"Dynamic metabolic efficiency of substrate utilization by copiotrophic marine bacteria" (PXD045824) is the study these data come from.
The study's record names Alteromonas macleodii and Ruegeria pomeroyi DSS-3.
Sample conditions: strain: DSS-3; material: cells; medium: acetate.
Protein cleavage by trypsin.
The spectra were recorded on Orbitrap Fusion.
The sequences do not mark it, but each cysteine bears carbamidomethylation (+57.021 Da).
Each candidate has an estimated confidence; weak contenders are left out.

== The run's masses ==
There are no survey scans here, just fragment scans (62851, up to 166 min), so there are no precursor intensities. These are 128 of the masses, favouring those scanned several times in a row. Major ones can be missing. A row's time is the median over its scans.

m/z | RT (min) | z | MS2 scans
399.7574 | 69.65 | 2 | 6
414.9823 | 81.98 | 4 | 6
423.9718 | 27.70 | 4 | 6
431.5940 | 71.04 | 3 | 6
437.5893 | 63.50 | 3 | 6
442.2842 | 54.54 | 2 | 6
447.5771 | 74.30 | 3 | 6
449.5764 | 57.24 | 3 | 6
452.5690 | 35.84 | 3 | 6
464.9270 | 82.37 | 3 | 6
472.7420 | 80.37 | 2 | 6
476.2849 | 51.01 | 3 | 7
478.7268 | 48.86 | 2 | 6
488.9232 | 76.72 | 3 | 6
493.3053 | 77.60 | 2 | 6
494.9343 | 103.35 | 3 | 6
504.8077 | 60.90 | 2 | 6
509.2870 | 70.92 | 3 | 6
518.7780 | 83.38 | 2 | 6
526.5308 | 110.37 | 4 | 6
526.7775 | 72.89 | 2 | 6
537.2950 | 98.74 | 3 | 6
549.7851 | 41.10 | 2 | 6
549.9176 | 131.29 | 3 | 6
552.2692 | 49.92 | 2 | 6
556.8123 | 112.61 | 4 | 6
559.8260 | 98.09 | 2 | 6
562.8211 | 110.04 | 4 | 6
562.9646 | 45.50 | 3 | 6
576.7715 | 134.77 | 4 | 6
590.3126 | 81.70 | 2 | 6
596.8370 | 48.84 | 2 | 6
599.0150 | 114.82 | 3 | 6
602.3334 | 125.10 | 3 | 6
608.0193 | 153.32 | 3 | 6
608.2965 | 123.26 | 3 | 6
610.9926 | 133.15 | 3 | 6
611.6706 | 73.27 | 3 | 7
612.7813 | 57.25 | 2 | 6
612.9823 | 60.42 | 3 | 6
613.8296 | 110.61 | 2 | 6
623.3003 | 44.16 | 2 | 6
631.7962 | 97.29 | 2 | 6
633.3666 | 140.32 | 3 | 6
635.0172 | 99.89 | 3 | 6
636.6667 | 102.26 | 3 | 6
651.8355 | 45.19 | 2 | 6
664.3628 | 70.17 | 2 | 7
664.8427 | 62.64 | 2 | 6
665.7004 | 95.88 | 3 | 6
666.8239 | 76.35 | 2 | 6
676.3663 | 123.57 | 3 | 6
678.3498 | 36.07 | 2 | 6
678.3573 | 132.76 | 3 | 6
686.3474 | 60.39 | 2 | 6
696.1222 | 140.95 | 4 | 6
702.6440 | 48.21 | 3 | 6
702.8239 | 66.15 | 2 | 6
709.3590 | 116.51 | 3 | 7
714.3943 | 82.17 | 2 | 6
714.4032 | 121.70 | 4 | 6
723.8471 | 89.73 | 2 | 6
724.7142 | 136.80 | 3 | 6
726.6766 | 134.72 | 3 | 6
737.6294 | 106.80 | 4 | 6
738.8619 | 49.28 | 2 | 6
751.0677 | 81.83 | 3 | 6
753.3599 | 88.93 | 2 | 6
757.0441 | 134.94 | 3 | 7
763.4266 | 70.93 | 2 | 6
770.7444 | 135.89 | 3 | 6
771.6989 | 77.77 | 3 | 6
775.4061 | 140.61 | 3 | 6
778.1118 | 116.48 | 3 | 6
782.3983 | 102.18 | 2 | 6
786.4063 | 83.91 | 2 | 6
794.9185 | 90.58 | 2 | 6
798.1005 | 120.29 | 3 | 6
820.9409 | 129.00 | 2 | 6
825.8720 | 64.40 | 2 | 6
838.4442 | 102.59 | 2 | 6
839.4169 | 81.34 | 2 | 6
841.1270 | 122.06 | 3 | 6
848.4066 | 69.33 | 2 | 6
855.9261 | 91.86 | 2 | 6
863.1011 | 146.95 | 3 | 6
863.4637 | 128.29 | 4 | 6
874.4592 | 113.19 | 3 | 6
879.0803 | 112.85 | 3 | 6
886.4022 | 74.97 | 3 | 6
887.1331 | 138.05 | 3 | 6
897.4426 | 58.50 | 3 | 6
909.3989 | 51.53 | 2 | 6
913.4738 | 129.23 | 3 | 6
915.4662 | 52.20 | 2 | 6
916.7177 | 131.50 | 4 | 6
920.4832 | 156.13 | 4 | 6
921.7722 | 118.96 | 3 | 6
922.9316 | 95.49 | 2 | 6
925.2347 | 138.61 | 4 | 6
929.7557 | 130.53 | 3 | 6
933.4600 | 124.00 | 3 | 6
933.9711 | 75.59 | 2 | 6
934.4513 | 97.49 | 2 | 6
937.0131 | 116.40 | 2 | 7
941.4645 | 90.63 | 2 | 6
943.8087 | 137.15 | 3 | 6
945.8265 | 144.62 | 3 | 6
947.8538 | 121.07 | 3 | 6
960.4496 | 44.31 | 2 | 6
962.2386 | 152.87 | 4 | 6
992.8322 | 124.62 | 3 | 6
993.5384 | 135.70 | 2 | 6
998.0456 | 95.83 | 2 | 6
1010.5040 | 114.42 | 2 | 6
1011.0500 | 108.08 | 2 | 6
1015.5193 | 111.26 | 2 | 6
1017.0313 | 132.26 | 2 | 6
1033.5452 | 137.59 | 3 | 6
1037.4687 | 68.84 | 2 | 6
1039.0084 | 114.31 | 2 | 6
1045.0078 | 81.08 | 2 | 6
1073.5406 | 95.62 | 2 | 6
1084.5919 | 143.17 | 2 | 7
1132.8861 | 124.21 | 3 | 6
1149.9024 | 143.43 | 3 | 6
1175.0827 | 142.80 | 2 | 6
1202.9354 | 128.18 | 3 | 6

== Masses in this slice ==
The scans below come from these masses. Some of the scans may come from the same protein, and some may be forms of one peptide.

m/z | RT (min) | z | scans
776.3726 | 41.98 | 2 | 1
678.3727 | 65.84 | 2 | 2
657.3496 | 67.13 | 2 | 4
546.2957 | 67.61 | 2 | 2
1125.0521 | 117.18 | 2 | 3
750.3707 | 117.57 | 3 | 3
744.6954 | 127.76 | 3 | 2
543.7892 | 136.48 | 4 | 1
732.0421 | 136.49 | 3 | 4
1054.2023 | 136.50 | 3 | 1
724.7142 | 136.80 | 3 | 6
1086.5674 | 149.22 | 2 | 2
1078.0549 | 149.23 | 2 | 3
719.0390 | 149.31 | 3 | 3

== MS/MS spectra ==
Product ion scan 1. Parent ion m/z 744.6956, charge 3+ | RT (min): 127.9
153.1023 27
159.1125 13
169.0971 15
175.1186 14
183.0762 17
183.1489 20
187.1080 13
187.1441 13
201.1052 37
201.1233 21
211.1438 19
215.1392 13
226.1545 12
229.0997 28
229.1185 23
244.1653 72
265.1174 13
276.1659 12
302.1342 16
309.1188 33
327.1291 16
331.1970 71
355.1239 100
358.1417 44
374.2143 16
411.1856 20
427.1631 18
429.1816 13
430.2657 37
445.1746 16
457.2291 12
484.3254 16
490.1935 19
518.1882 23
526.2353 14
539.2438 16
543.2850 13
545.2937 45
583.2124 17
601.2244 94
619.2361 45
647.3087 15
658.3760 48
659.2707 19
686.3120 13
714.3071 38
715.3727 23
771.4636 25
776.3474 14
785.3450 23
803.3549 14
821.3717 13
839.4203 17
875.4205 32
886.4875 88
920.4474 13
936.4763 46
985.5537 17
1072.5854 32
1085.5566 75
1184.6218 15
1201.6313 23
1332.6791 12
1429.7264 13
Matched peaks: 244.1653 (y2), 331.1970 (y3), 430.2657 (y4), 545.2937 (y5), 658.3760 (y6), 771.4636 (y7), 886.4875 (y8), 985.5537 (y9), 1072.5854 (y10), 1201.6313 (y11), 1332.6791 (y12), 1429.7264 (y13), 715.3727 (y13^2+), 183.0762 (b2), 355.1239 (b4), 518.1882 (b5), 619.2361 (b6), 803.3549 (b8), 226.1545 (y2-H2O), 601.2244 (b6-H2O), 714.3071 (b7-H2O), 785.3450 (b8-H2O), 327.1291 (a4), 490.1935 (a5), 159.1125 (int SV-CO), 169.0971 (int AP), 187.1080 (int SV), 187.1441 (int TL-CO), 201.1052 (int PM-CO), 201.1233 (int DL-CO), 215.1392 (int TL), 229.0997 (int PM), 229.1185 (int DL), 265.1174 (int YT), 302.1342 (int SVD), 358.1417 (int PME), 429.1816 (int APME), 445.1746 (int PMES), 457.2291 (int DLID), 659.2707 (int PMESVD)
Sequences that fit:
1) (pyro)-QAGDYTLAPMESVDLIDVSPK (almost certain)

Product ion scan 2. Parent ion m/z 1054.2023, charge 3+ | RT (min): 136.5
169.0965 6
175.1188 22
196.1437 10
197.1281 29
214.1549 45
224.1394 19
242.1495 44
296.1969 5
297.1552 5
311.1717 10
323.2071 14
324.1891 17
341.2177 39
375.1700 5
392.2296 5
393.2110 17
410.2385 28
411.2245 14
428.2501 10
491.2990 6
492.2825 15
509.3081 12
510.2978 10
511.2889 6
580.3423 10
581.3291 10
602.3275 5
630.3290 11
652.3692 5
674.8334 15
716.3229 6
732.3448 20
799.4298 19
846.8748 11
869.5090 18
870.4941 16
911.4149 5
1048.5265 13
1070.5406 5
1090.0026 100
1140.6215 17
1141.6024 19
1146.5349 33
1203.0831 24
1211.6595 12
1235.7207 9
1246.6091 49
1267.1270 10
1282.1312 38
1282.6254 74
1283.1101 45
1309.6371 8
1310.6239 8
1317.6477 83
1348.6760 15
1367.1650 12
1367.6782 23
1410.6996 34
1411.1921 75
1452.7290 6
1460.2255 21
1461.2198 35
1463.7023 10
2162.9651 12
Matched peaks: 175.1188 (y1), 1348.6760 (y12), 674.8334 (y12^2+), 1463.7023 (y13), 732.3448 (y13^2+), 846.8748 (y15^2+), 911.4149 (y16^2+), 1090.0026 (y19^2+), 1146.5349 (y20^2+), 1203.0831 (y21^2+), 1246.6091 (y22^2+), 1282.1312 (y23^2+), 1317.6477 (y24^2+), 1367.1650 (y25^2+), 1410.6996 (y26^2+), 1460.2255 (y27^2+), 242.1495 (b2), 341.2177 (b3), 428.2501 (b4), 869.5090 (b9), 224.1394 (b2-H2O), 323.2071 (b3-H2O), 324.1891 (b3-NH3), 410.2385 (b4-H2O), 411.2245 (b4-NH3), 509.3081 (b5-H2O), 510.2978 (b5-NH3), 580.3423 (b6-H2O), 581.3291 (b6-NH3), 652.3692 (b7-NH3), 214.1549 (a2), 1048.5265 (parent-NH3^3+), 716.3229 (int PFLEND), 1282.6254 (y23^2+ iso1), 1367.6782 (y25^2+ iso1), 1411.1921 (y26^2+ iso1)
Sequences that fit:
1) QLVSVAASLIPFLENDDANRALMGSNMQR (almost certain)

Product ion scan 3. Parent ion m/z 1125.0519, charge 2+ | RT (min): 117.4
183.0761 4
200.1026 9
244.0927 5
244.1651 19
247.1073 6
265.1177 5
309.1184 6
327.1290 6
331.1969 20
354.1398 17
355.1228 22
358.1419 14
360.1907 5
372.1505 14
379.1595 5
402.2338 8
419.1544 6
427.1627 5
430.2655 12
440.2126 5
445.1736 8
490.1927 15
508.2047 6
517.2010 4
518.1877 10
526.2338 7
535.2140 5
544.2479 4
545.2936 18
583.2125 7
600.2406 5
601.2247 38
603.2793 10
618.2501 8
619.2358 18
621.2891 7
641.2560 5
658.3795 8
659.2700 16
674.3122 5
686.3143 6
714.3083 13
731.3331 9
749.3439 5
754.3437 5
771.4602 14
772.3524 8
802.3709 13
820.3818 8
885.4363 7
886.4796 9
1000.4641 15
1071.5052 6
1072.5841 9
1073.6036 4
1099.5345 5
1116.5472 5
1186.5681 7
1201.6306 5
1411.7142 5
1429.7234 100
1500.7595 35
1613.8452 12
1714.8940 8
Compared with scan 1, the neutral mass is about 17.02 Da heavier. Recurring here: scan 1's y4, y5, y6, y7, y8, y10, y11 and y13. Moved by the same mass: scan 1's b2 to 200.1026, b4 to 372.1505, b5 to 535.2140, b8 to 820.3818.
Matched peaks: 244.1651 (y2), 331.1969 (y3), 430.2655 (y4), 545.2936 (y5), 658.3795 (y6), 771.4602 (y7), 886.4796 (y8), 1072.5841 (y10), 1201.6306 (y11), 1429.7234 (y13), 1500.7595 (y14), 1613.8452 (y15), 1714.8940 (y16), 200.1026 (b2), 372.1505 (b4), 535.2140 (b5), 749.3439 (b7), 820.3818 (b8), 1411.7142 (y13-H2O), 183.0761 (b2-NH3), 354.1398 (b4-H2O), 355.1228 (b4-NH3), 517.2010 (b5-H2O), 518.1877 (b5-NH3), 618.2501 (b6-H2O), 619.2358 (b6-NH3), 731.3331 (b7-H2O), 802.3709 (b8-H2O), 1116.5472 (parent-NH3^2+), 244.0927 (int AGD), 247.1073 (int YT-H2O), 265.1177 (int YT), 358.1419 (int PME), 445.1736 (int PMES), 659.2700 (int PMESVD)
Sequences that fit:
1) QAGDYTLAPMESVDLIDVSPK (almost certain)

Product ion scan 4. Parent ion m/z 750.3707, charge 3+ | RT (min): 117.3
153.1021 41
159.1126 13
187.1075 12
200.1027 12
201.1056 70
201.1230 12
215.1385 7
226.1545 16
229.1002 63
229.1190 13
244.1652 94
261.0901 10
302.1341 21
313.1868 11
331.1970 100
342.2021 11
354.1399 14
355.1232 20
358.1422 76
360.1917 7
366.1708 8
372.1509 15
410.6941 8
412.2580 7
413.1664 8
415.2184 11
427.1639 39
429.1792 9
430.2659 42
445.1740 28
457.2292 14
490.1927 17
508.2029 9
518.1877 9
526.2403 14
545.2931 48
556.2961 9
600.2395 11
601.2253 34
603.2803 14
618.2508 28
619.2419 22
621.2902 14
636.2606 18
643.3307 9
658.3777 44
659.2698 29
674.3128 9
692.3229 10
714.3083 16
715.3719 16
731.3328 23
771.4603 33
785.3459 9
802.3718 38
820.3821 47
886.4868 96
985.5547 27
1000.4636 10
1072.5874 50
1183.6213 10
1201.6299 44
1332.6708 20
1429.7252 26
The same neutral mass as scan 3, at another charge and at about the same time. The peaks in common include that scan's y4, y5, y6, y7, y8, y10, y11 and y13.
Matched peaks: 244.1652 (y2), 331.1970 (y3), 430.2659 (y4), 545.2931 (y5), 658.3777 (y6), 771.4603 (y7), 886.4868 (y8), 985.5547 (y9), 1072.5874 (y10), 1201.6299 (y11), 1332.6708 (y12), 1429.7252 (y13), 715.3719 (y13^2+), 200.1027 (b2), 372.1509 (b4), 636.2606 (b6), 820.3821 (b8), 226.1545 (y2-H2O), 313.1868 (y3-H2O), 412.2580 (y4-H2O), 1183.6213 (y11-H2O), 354.1399 (b4-H2O), 355.1232 (b4-NH3), 518.1877 (b5-NH3), 618.2508 (b6-H2O), 731.3328 (b7-H2O), 802.3718 (b8-H2O), 159.1126 (int SV-CO), 187.1075 (int SV), 201.1056 (int PM-CO), 201.1230 (int DL-CO), 215.1385 (int TL), 229.1002 (int PM), 229.1190 (int DL), 261.0901 (int ME), 302.1341 (int SVD), 342.2021 (int DLI), 358.1422 (int PME), 415.2184 (int SVDL), 429.1792 (int APME), 445.1740 (int PMES), 457.2292 (int DLID), 659.2698 (int PMESVD)
Sequences that fit:
1) QAGDYTLAPMESVDLIDVSPK (almost certain)

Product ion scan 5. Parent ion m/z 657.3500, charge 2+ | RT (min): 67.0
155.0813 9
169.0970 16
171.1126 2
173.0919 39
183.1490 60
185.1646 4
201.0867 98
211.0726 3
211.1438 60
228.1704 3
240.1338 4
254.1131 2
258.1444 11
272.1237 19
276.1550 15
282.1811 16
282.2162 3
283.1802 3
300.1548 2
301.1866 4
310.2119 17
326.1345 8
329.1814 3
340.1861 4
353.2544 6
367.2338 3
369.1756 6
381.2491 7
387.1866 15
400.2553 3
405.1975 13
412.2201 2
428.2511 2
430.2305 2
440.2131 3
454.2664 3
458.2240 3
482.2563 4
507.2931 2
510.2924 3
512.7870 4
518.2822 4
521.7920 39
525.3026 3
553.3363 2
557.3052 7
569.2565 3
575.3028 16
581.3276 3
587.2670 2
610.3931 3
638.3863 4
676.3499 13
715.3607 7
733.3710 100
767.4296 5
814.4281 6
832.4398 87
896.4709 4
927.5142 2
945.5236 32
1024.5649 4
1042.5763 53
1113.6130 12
Matched peaks: 276.1550 (y2), 405.1975 (y3), 518.2822 (y4), 575.3028 (y5), 676.3499 (y6), 733.3710 (y7), 832.4398 (y8), 945.5236 (y9), 1042.5763 (y10), 521.7920 (y10^2+), 1113.6130 (y11), 557.3052 (y11^2+), 201.0867 (b2), 272.1237 (b3), 369.1756 (b4), 482.2563 (b5), 581.3276 (b6), 258.1444 (y2-H2O), 387.1866 (y3-H2O), 715.3607 (y7-H2O), 814.4281 (y8-H2O), 927.5142 (y9-H2O), 1024.5649 (y10-H2O), 512.7870 (y10-H2O^2+), 254.1131 (b3-H2O), 173.0919 (a2), 454.2664 (a5), 553.3363 (a6), 169.0970 (int AP), 171.1126 (int GI), 183.1490 (int PL-CO), 211.1438 (int PL), 282.1811 (int APL), 300.1548 (int GIE), 310.2119 (int PLV), 329.1814 (int GTGI), 367.2338 (int PLVG), 381.2491 (int APLV), 525.3026 (int PLVGTG)
Sequences that fit:
1) AEAPLVGTGIEEK (almost certain)

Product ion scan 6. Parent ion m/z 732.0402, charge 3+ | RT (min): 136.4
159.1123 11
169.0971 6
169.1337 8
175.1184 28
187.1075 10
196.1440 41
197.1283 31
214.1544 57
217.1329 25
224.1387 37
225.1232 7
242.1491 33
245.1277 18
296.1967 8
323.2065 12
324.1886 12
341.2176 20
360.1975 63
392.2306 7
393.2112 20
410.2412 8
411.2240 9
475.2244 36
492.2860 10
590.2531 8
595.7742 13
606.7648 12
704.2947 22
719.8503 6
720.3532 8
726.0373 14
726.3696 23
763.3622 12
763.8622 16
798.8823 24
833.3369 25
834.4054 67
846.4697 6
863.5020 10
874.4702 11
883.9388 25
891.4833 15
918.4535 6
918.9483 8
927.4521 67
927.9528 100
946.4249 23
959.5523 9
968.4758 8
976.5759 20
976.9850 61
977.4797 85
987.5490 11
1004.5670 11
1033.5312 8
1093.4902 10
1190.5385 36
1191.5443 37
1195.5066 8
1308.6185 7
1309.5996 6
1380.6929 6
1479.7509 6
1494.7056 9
Matched peaks: none made
Sequences that fit: unassigned

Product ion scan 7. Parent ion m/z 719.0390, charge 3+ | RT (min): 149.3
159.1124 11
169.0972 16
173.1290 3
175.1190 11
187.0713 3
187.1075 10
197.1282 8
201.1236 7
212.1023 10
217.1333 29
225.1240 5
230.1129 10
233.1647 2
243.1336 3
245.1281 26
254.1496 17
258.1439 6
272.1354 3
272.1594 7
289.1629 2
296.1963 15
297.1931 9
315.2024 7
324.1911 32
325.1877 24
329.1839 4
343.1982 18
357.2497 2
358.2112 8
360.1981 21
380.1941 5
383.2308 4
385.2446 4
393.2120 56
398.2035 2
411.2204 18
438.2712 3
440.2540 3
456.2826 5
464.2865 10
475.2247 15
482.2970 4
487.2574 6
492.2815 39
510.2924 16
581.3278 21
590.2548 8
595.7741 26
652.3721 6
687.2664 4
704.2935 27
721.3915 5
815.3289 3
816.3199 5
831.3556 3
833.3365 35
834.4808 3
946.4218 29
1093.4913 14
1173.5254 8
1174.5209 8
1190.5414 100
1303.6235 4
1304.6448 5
Matched peaks: 175.1190 (y1), 289.1629 (y2), 360.1981 (y3), 475.2247 (y4), 590.2548 (y5), 704.2935 (y6), 833.3365 (y7), 946.4218 (y8), 1093.4913 (y9), 1190.5414 (y10), 595.7741 (y10^2+), 1303.6235 (y11), 225.1240 (b2), 324.1911 (b3), 411.2204 (b4), 510.2924 (b5), 581.3278 (b6), 272.1354 (y2-NH3), 687.2664 (y6-NH3), 815.3289 (y7-H2O), 1173.5254 (y10-NH3), 393.2120 (b4-H2O), 492.2815 (b5-H2O), 721.3915 (b8-H2O), 197.1282 (a2), 296.1963 (a3), 383.2308 (a4), 482.2970 (a5), 159.1124 (int VS-CO), 169.0972 (int VS-H2O), 173.1290 (int SL-CO), 187.0713 (int DA), 187.1075 (int VS), 201.1236 (int SL), 212.1023 (int AAS-H2O), 217.1333 (int PF-CO), 230.1129 (int AAS), 243.1336 (int LE), 245.1281 (int PF), 254.1496 (int ASL-H2O), 258.1439 (int SVA), 272.1594 (int ASL), 329.1839 (int SVAA), 343.1982 (int AASL), 358.2112 (int IPF), 385.2446 (int ASLI), 487.2574 (int PFLE), 1174.5209 (y10-NH3 iso1)
Sequences that fit:
1) (pyro)-QLVSVAASLIPFLENDDANR (almost certain)

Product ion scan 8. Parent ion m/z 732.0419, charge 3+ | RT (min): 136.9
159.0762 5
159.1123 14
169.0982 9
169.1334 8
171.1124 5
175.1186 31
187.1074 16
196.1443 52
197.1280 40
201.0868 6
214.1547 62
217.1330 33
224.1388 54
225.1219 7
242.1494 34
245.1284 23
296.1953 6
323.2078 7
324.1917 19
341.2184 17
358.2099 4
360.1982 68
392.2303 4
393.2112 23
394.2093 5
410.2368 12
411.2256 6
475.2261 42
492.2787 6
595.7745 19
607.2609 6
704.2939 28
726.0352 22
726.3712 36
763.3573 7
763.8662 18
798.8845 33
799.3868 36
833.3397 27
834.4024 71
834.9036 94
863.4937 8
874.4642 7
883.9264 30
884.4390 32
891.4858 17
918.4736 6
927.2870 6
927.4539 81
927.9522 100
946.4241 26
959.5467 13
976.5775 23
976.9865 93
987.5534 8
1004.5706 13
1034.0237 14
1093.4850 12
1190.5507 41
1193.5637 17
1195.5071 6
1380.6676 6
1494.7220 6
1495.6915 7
Matched peaks: none made
Sequences that fit: not identified

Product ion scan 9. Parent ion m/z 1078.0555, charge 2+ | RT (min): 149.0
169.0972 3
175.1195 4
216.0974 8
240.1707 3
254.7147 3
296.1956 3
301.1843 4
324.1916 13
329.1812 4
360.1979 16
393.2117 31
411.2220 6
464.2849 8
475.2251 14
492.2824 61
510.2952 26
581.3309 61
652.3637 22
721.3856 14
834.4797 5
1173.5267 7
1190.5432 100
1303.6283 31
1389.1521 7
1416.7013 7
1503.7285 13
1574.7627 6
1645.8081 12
Same neutral mass as scan 7, at another charge and at about the same time. Recurring here: scan 7's b4, b5, b6, y1, y3, y4, y10 and y11.
Matched peaks: 175.1195 (y1), 360.1979 (y3), 475.2251 (y4), 1190.5432 (y10), 1303.6283 (y11), 1416.7013 (y12), 1503.7285 (y13), 1574.7627 (y14), 1645.8081 (y15), 324.1916 (b3), 411.2220 (b4), 510.2952 (b5), 581.3309 (b6), 652.3637 (b7), 1173.5267 (y10-NH3), 393.2117 (b4-H2O), 492.2824 (b5-H2O), 721.3856 (b8-H2O), 834.4797 (b9-H2O), 296.1956 (a3), 329.1812 (int SVAA)
Sequences that fit:
1) (pyro)-QLVSVAASLIPFLENDDANR (almost certain)

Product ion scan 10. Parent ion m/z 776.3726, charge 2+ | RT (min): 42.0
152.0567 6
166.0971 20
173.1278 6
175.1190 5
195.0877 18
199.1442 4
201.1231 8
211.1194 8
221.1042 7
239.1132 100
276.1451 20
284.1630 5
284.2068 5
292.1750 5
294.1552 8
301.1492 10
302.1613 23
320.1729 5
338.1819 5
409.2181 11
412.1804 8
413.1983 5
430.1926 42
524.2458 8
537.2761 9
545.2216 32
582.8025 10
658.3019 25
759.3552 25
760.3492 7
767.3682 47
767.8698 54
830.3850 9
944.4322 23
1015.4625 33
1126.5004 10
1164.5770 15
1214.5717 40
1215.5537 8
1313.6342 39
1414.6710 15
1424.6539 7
Matched peaks: 301.1492 (y3), 430.1926 (y4), 545.2216 (y5), 658.3019 (y6), 759.3552 (y7), 830.3850 (y8), 944.4322 (y9), 1015.4625 (y10), 1214.5717 (y12), 1313.6342 (y13), 1414.6710 (y14), 239.1132 (b2), 338.1819 (b3), 409.2181 (b4), 537.2761 (b5), 412.1804 (y4-H2O), 1126.5004 (y11-NH3), 221.1042 (b2-H2O), 320.1729 (b3-H2O), 211.1194 (a2), 767.3682 (parent-H2O^2+), 767.8698 (parent-NH3^2+), 173.1278 (int TV-CO), 201.1231 (int TV)
Sequences that fit:
1) HTVAQANATLDEN(-nh3)GK (more likely than not)

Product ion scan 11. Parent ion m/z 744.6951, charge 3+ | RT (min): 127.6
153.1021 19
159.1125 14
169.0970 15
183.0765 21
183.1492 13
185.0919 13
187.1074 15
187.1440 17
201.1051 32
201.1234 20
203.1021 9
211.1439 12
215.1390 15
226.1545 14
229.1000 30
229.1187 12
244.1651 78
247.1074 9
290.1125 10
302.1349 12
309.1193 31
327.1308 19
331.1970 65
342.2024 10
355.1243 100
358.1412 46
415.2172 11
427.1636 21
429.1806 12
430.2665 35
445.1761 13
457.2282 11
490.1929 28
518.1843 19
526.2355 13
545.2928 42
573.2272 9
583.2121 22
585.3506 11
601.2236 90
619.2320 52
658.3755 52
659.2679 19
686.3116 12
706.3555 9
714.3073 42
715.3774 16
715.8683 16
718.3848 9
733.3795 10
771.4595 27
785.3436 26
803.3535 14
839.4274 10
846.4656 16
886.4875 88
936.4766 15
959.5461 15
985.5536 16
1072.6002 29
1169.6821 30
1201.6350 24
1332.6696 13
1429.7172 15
The same precursor as scan 1 and at about the same time. The peaks in common include that scan's y5, y6, y7, y8, y9, y11, y12 and y13.
Matched peaks: 244.1651 (y2), 331.1970 (y3), 430.2665 (y4), 545.2928 (y5), 658.3755 (y6), 771.4595 (y7), 886.4875 (y8), 985.5536 (y9), 1201.6350 (y11), 1332.6696 (y12), 1429.7172 (y13), 183.0765 (b2), 355.1243 (b4), 518.1843 (b5), 619.2320 (b6), 803.3535 (b8), 226.1545 (y2-H2O), 706.3555 (y13-H2O^2+), 601.2236 (b6-H2O), 714.3073 (b7-H2O), 785.3436 (b8-H2O), 327.1308 (a4), 490.1929 (a5), 159.1125 (int SV-CO), 169.0970 (int AP), 185.0919 (int SP), 187.1074 (int SV), 187.1440 (int TL-CO), 201.1051 (int PM-CO), 201.1234 (int DL-CO), 215.1390 (int TL), 229.1000 (int PM), 229.1187 (int DL), 302.1349 (int SVD), 342.2024 (int DLI), 358.1412 (int PME), 415.2172 (int SVDL), 429.1806 (int APME), 445.1761 (int PMES), 457.2282 (int DLID), 659.2679 (int PMESVD)
Sequences that fit:
1) (pyro)-QAGDYTLAPMESVDLIDVSPK (almost certain)

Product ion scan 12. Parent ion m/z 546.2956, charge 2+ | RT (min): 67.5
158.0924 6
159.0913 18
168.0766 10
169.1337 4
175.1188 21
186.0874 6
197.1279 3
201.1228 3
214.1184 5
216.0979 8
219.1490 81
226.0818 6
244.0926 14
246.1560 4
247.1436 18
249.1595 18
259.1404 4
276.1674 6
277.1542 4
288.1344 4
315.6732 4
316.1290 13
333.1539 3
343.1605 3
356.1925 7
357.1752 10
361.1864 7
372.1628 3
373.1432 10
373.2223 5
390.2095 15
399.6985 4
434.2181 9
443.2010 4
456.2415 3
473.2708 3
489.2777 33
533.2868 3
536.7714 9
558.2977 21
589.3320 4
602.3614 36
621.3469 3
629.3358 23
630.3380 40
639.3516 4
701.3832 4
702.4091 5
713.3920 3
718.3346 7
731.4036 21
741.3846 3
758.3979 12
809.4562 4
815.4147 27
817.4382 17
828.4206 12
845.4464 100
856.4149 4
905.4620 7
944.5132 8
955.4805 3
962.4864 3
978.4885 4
Matched peaks: 175.1188 (y1), 276.1674 (y2), 390.2095 (y3), 489.2777 (y4), 602.3614 (y5), 731.4036 (y6), 845.4464 (y7), 944.5132 (y8), 247.1436 (b2), 361.1864 (b3), 158.0924 (y1-NH3), 259.1404 (y2-NH3), 713.3920 (y6-H2O), 828.4206 (y7-NH3), 219.1490 (a2), 214.1184 (int VN), 216.0979 (int NT), 226.0818 (int NE-H2O), 244.0926 (int NE), 343.1605 (int VNE), 357.1752 (int NEL), 456.2415 (int VNEL)
Sequences that fit:
1) FVNELVNTR (almost certain)
Probably mixed in: QGFGAPVGMAR, charge 2, m/z 545.78; its peaks: 186.0874 (b2), 246.1560 (y2), 333.1539 (b3), 434.2181 (y4), 533.2868 (y5), 630.3380 (y6), 758.3979 (y8), 905.4620 (y9), 962.4864 (y10)

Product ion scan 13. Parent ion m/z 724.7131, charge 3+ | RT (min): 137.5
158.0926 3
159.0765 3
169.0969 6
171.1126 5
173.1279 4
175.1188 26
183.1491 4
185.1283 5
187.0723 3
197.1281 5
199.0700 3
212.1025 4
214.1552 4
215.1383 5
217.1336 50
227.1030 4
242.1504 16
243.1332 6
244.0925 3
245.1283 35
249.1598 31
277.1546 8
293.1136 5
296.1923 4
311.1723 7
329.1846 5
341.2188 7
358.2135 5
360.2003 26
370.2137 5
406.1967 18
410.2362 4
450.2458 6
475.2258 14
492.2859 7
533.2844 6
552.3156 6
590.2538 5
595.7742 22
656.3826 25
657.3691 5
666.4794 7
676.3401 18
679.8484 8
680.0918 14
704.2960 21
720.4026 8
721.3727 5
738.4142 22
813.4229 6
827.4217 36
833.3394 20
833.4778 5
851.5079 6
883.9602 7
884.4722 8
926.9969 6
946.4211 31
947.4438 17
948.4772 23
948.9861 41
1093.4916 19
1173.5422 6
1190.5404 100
Compared with scan 9, this peptide measures about 17.02 Da heavier. The peaks in common include scan 9's y1, y3, y4 and y10. Shifted by that mass: scan 9's b3 to 341.2188.
Matched peaks: 175.1188 (y1), 360.2003 (y3), 475.2258 (y4), 590.2538 (y5), 704.2960 (y6), 833.3394 (y7), 946.4211 (y8), 1093.4916 (y9), 1190.5404 (y10), 595.7742 (y10^2+), 242.1504 (b2), 341.2188 (b3), 158.0926 (y1-NH3), 410.2362 (b4-H2O), 738.4142 (b8-H2O), 214.1552 (a2), 159.0765 (int AS), 171.1126 (int VA), 187.0723 (int DA), 215.1383 (int LE-CO), 217.1336 (int PF-CO), 243.1332 (int LE), 244.0925 (int EN), 245.1283 (int PF), 329.1846 (int SVAA), 358.2135 (int IPF)
Sequences that fit:
1) QLVSVAASLIPFLENDDANR (almost certain)

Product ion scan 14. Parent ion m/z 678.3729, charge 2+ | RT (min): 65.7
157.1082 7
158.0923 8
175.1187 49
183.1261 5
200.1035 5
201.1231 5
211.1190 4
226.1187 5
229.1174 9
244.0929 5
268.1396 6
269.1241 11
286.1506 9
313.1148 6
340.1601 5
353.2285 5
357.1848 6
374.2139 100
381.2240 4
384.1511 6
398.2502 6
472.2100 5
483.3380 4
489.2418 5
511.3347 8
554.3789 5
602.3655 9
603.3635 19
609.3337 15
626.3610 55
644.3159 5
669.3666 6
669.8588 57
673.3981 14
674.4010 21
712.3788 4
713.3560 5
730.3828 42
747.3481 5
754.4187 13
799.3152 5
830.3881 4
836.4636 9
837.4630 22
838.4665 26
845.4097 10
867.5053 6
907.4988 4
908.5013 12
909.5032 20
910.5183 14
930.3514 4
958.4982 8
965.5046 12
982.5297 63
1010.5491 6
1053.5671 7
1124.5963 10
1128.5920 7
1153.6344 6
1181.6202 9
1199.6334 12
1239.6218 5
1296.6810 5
Matched peaks: 175.1187 (y1), 374.2139 (y3), 489.2418 (y4), 730.3828 (y6), 845.4097 (y7), 958.4982 (y8), 1128.5920 (y10), 1199.6334 (y11), 398.2502 (b4), 511.3347 (b5), 626.3610 (b6), 754.4187 (b7), 867.5053 (b8), 982.5297 (b9), 1053.5671 (b10), 1181.6202 (b11), 157.1082 (y1-H2O), 158.0923 (y1-NH3), 286.1506 (y2-NH3), 357.1848 (y3-NH3), 472.2100 (y4-NH3), 712.3788 (y6-H2O), 713.3560 (y6-NH3), 211.1190 (b2-NH3), 268.1396 (b3-NH3), 381.2240 (b4-NH3), 609.3337 (b6-NH3), 965.5046 (b9-NH3), 483.3380 (a5), 1153.6344 (a11), 669.3666 (parent-H2O^2+), 669.8588 (parent-NH3^2+), 200.1035 (int AQ), 201.1231 (int ID-CO), 229.1174 (int ID), 244.0929 (int DQ)
Sequences that fit:
1) RAGIIDQIDAQR (almost certain)

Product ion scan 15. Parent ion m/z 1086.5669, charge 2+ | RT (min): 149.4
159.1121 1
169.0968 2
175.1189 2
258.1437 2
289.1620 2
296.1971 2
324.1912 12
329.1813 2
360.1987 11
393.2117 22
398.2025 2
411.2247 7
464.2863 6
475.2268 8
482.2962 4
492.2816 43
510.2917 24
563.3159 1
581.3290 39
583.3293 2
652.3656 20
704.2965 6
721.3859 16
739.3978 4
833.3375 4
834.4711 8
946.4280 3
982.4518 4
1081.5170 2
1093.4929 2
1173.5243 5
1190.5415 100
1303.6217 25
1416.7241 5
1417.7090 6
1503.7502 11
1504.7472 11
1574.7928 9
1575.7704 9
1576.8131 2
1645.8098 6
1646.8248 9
Same neutral mass as scan 13, in a different charge state, but 12 min later. Recurring here: that scan's y1, y3, y4, y6, y7, y8, y9 and y10.
Matched peaks: 175.1189 (y1), 289.1620 (y2), 360.1987 (y3), 475.2268 (y4), 704.2965 (y6), 833.3375 (y7), 946.4280 (y8), 1093.4929 (y9), 1190.5415 (y10), 1303.6217 (y11), 1416.7241 (y12), 1503.7502 (y13), 1574.7928 (y14), 1645.8098 (y15), 1173.5243 (y10-NH3), 324.1912 (b3-NH3), 411.2247 (b4-NH3), 510.2917 (b5-NH3), 581.3290 (b6-NH3), 652.3656 (b7-NH3), 739.3978 (b8-NH3), 258.1437 (int SVA), 329.1813 (int SVAA), 1504.7472 (y13 iso1), 1646.8248 (y15 iso1)
Sequences that fit:
1) QLVSVAASLIPFLENDDANR (almost certain)

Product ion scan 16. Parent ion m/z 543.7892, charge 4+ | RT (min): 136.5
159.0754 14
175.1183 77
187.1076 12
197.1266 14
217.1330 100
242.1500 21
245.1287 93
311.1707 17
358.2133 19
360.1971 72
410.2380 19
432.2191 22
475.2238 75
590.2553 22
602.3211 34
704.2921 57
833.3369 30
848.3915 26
The same neutral mass as scan 15, at another charge, but 13 min earlier. Shared peaks include scan 15's y1, y3, y4, y6 and y7.
Matched peaks: 175.1183 (y1), 360.1971 (y3), 475.2238 (y4), 590.2553 (y5), 704.2921 (y6), 833.3369 (y7), 242.1500 (b2), 410.2380 (b4-H2O), 159.0754 (int AS), 187.1076 (int VS), 217.1330 (int PF-CO), 245.1287 (int PF), 358.2133 (int IPF)
Sequences that fit:
1) QLVSVAASLIPFLENDDANR (highly likely)

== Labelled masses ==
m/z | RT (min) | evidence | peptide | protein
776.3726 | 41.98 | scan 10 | HTVAQANATLDEN(-nh3)GK (uncertain) | rpoB, if the peptide is right
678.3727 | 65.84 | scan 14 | RAGIIDQIDAQR | rpoB
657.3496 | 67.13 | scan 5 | AEAPLVGTGIEEK | rpoB
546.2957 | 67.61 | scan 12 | FVNELVNTR | rpoB
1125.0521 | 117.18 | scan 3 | QAGDYTLAPMESVDLIDVSPK | rpoB
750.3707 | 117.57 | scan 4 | QAGDYTLAPMESVDLIDVSPK | rpoB
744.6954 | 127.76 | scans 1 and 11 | (pyro)-QAGDYTLAPMESVDLIDVSPK | rpoB
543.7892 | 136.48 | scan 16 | QLVSVAASLIPFLENDDANR | rpoB
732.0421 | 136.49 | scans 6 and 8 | unlabelled | -
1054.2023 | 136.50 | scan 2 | QLVSVAASLIPFLENDDANRALMGSNMQR | rpoB
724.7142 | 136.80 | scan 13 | QLVSVAASLIPFLENDDANR | rpoB
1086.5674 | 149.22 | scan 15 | QLVSVAASLIPFLENDDANR | rpoB
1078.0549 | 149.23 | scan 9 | (pyro)-QLVSVAASLIPFLENDDANR | rpoB
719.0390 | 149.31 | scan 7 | (pyro)-QLVSVAASLIPFLENDDANR | rpoB

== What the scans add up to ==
- Scans 1, 2, 3, 4, 5, 7, 9, 11, 12, 13, 14, 15 and 16: 6 peptides of DNA-directed RNA polymerase subunit beta (rpoB, Q5LMQ5). These scans cover residues 649-707, 715-727 and 740-751 of its 1378 residues. Scan 10 may belong here too.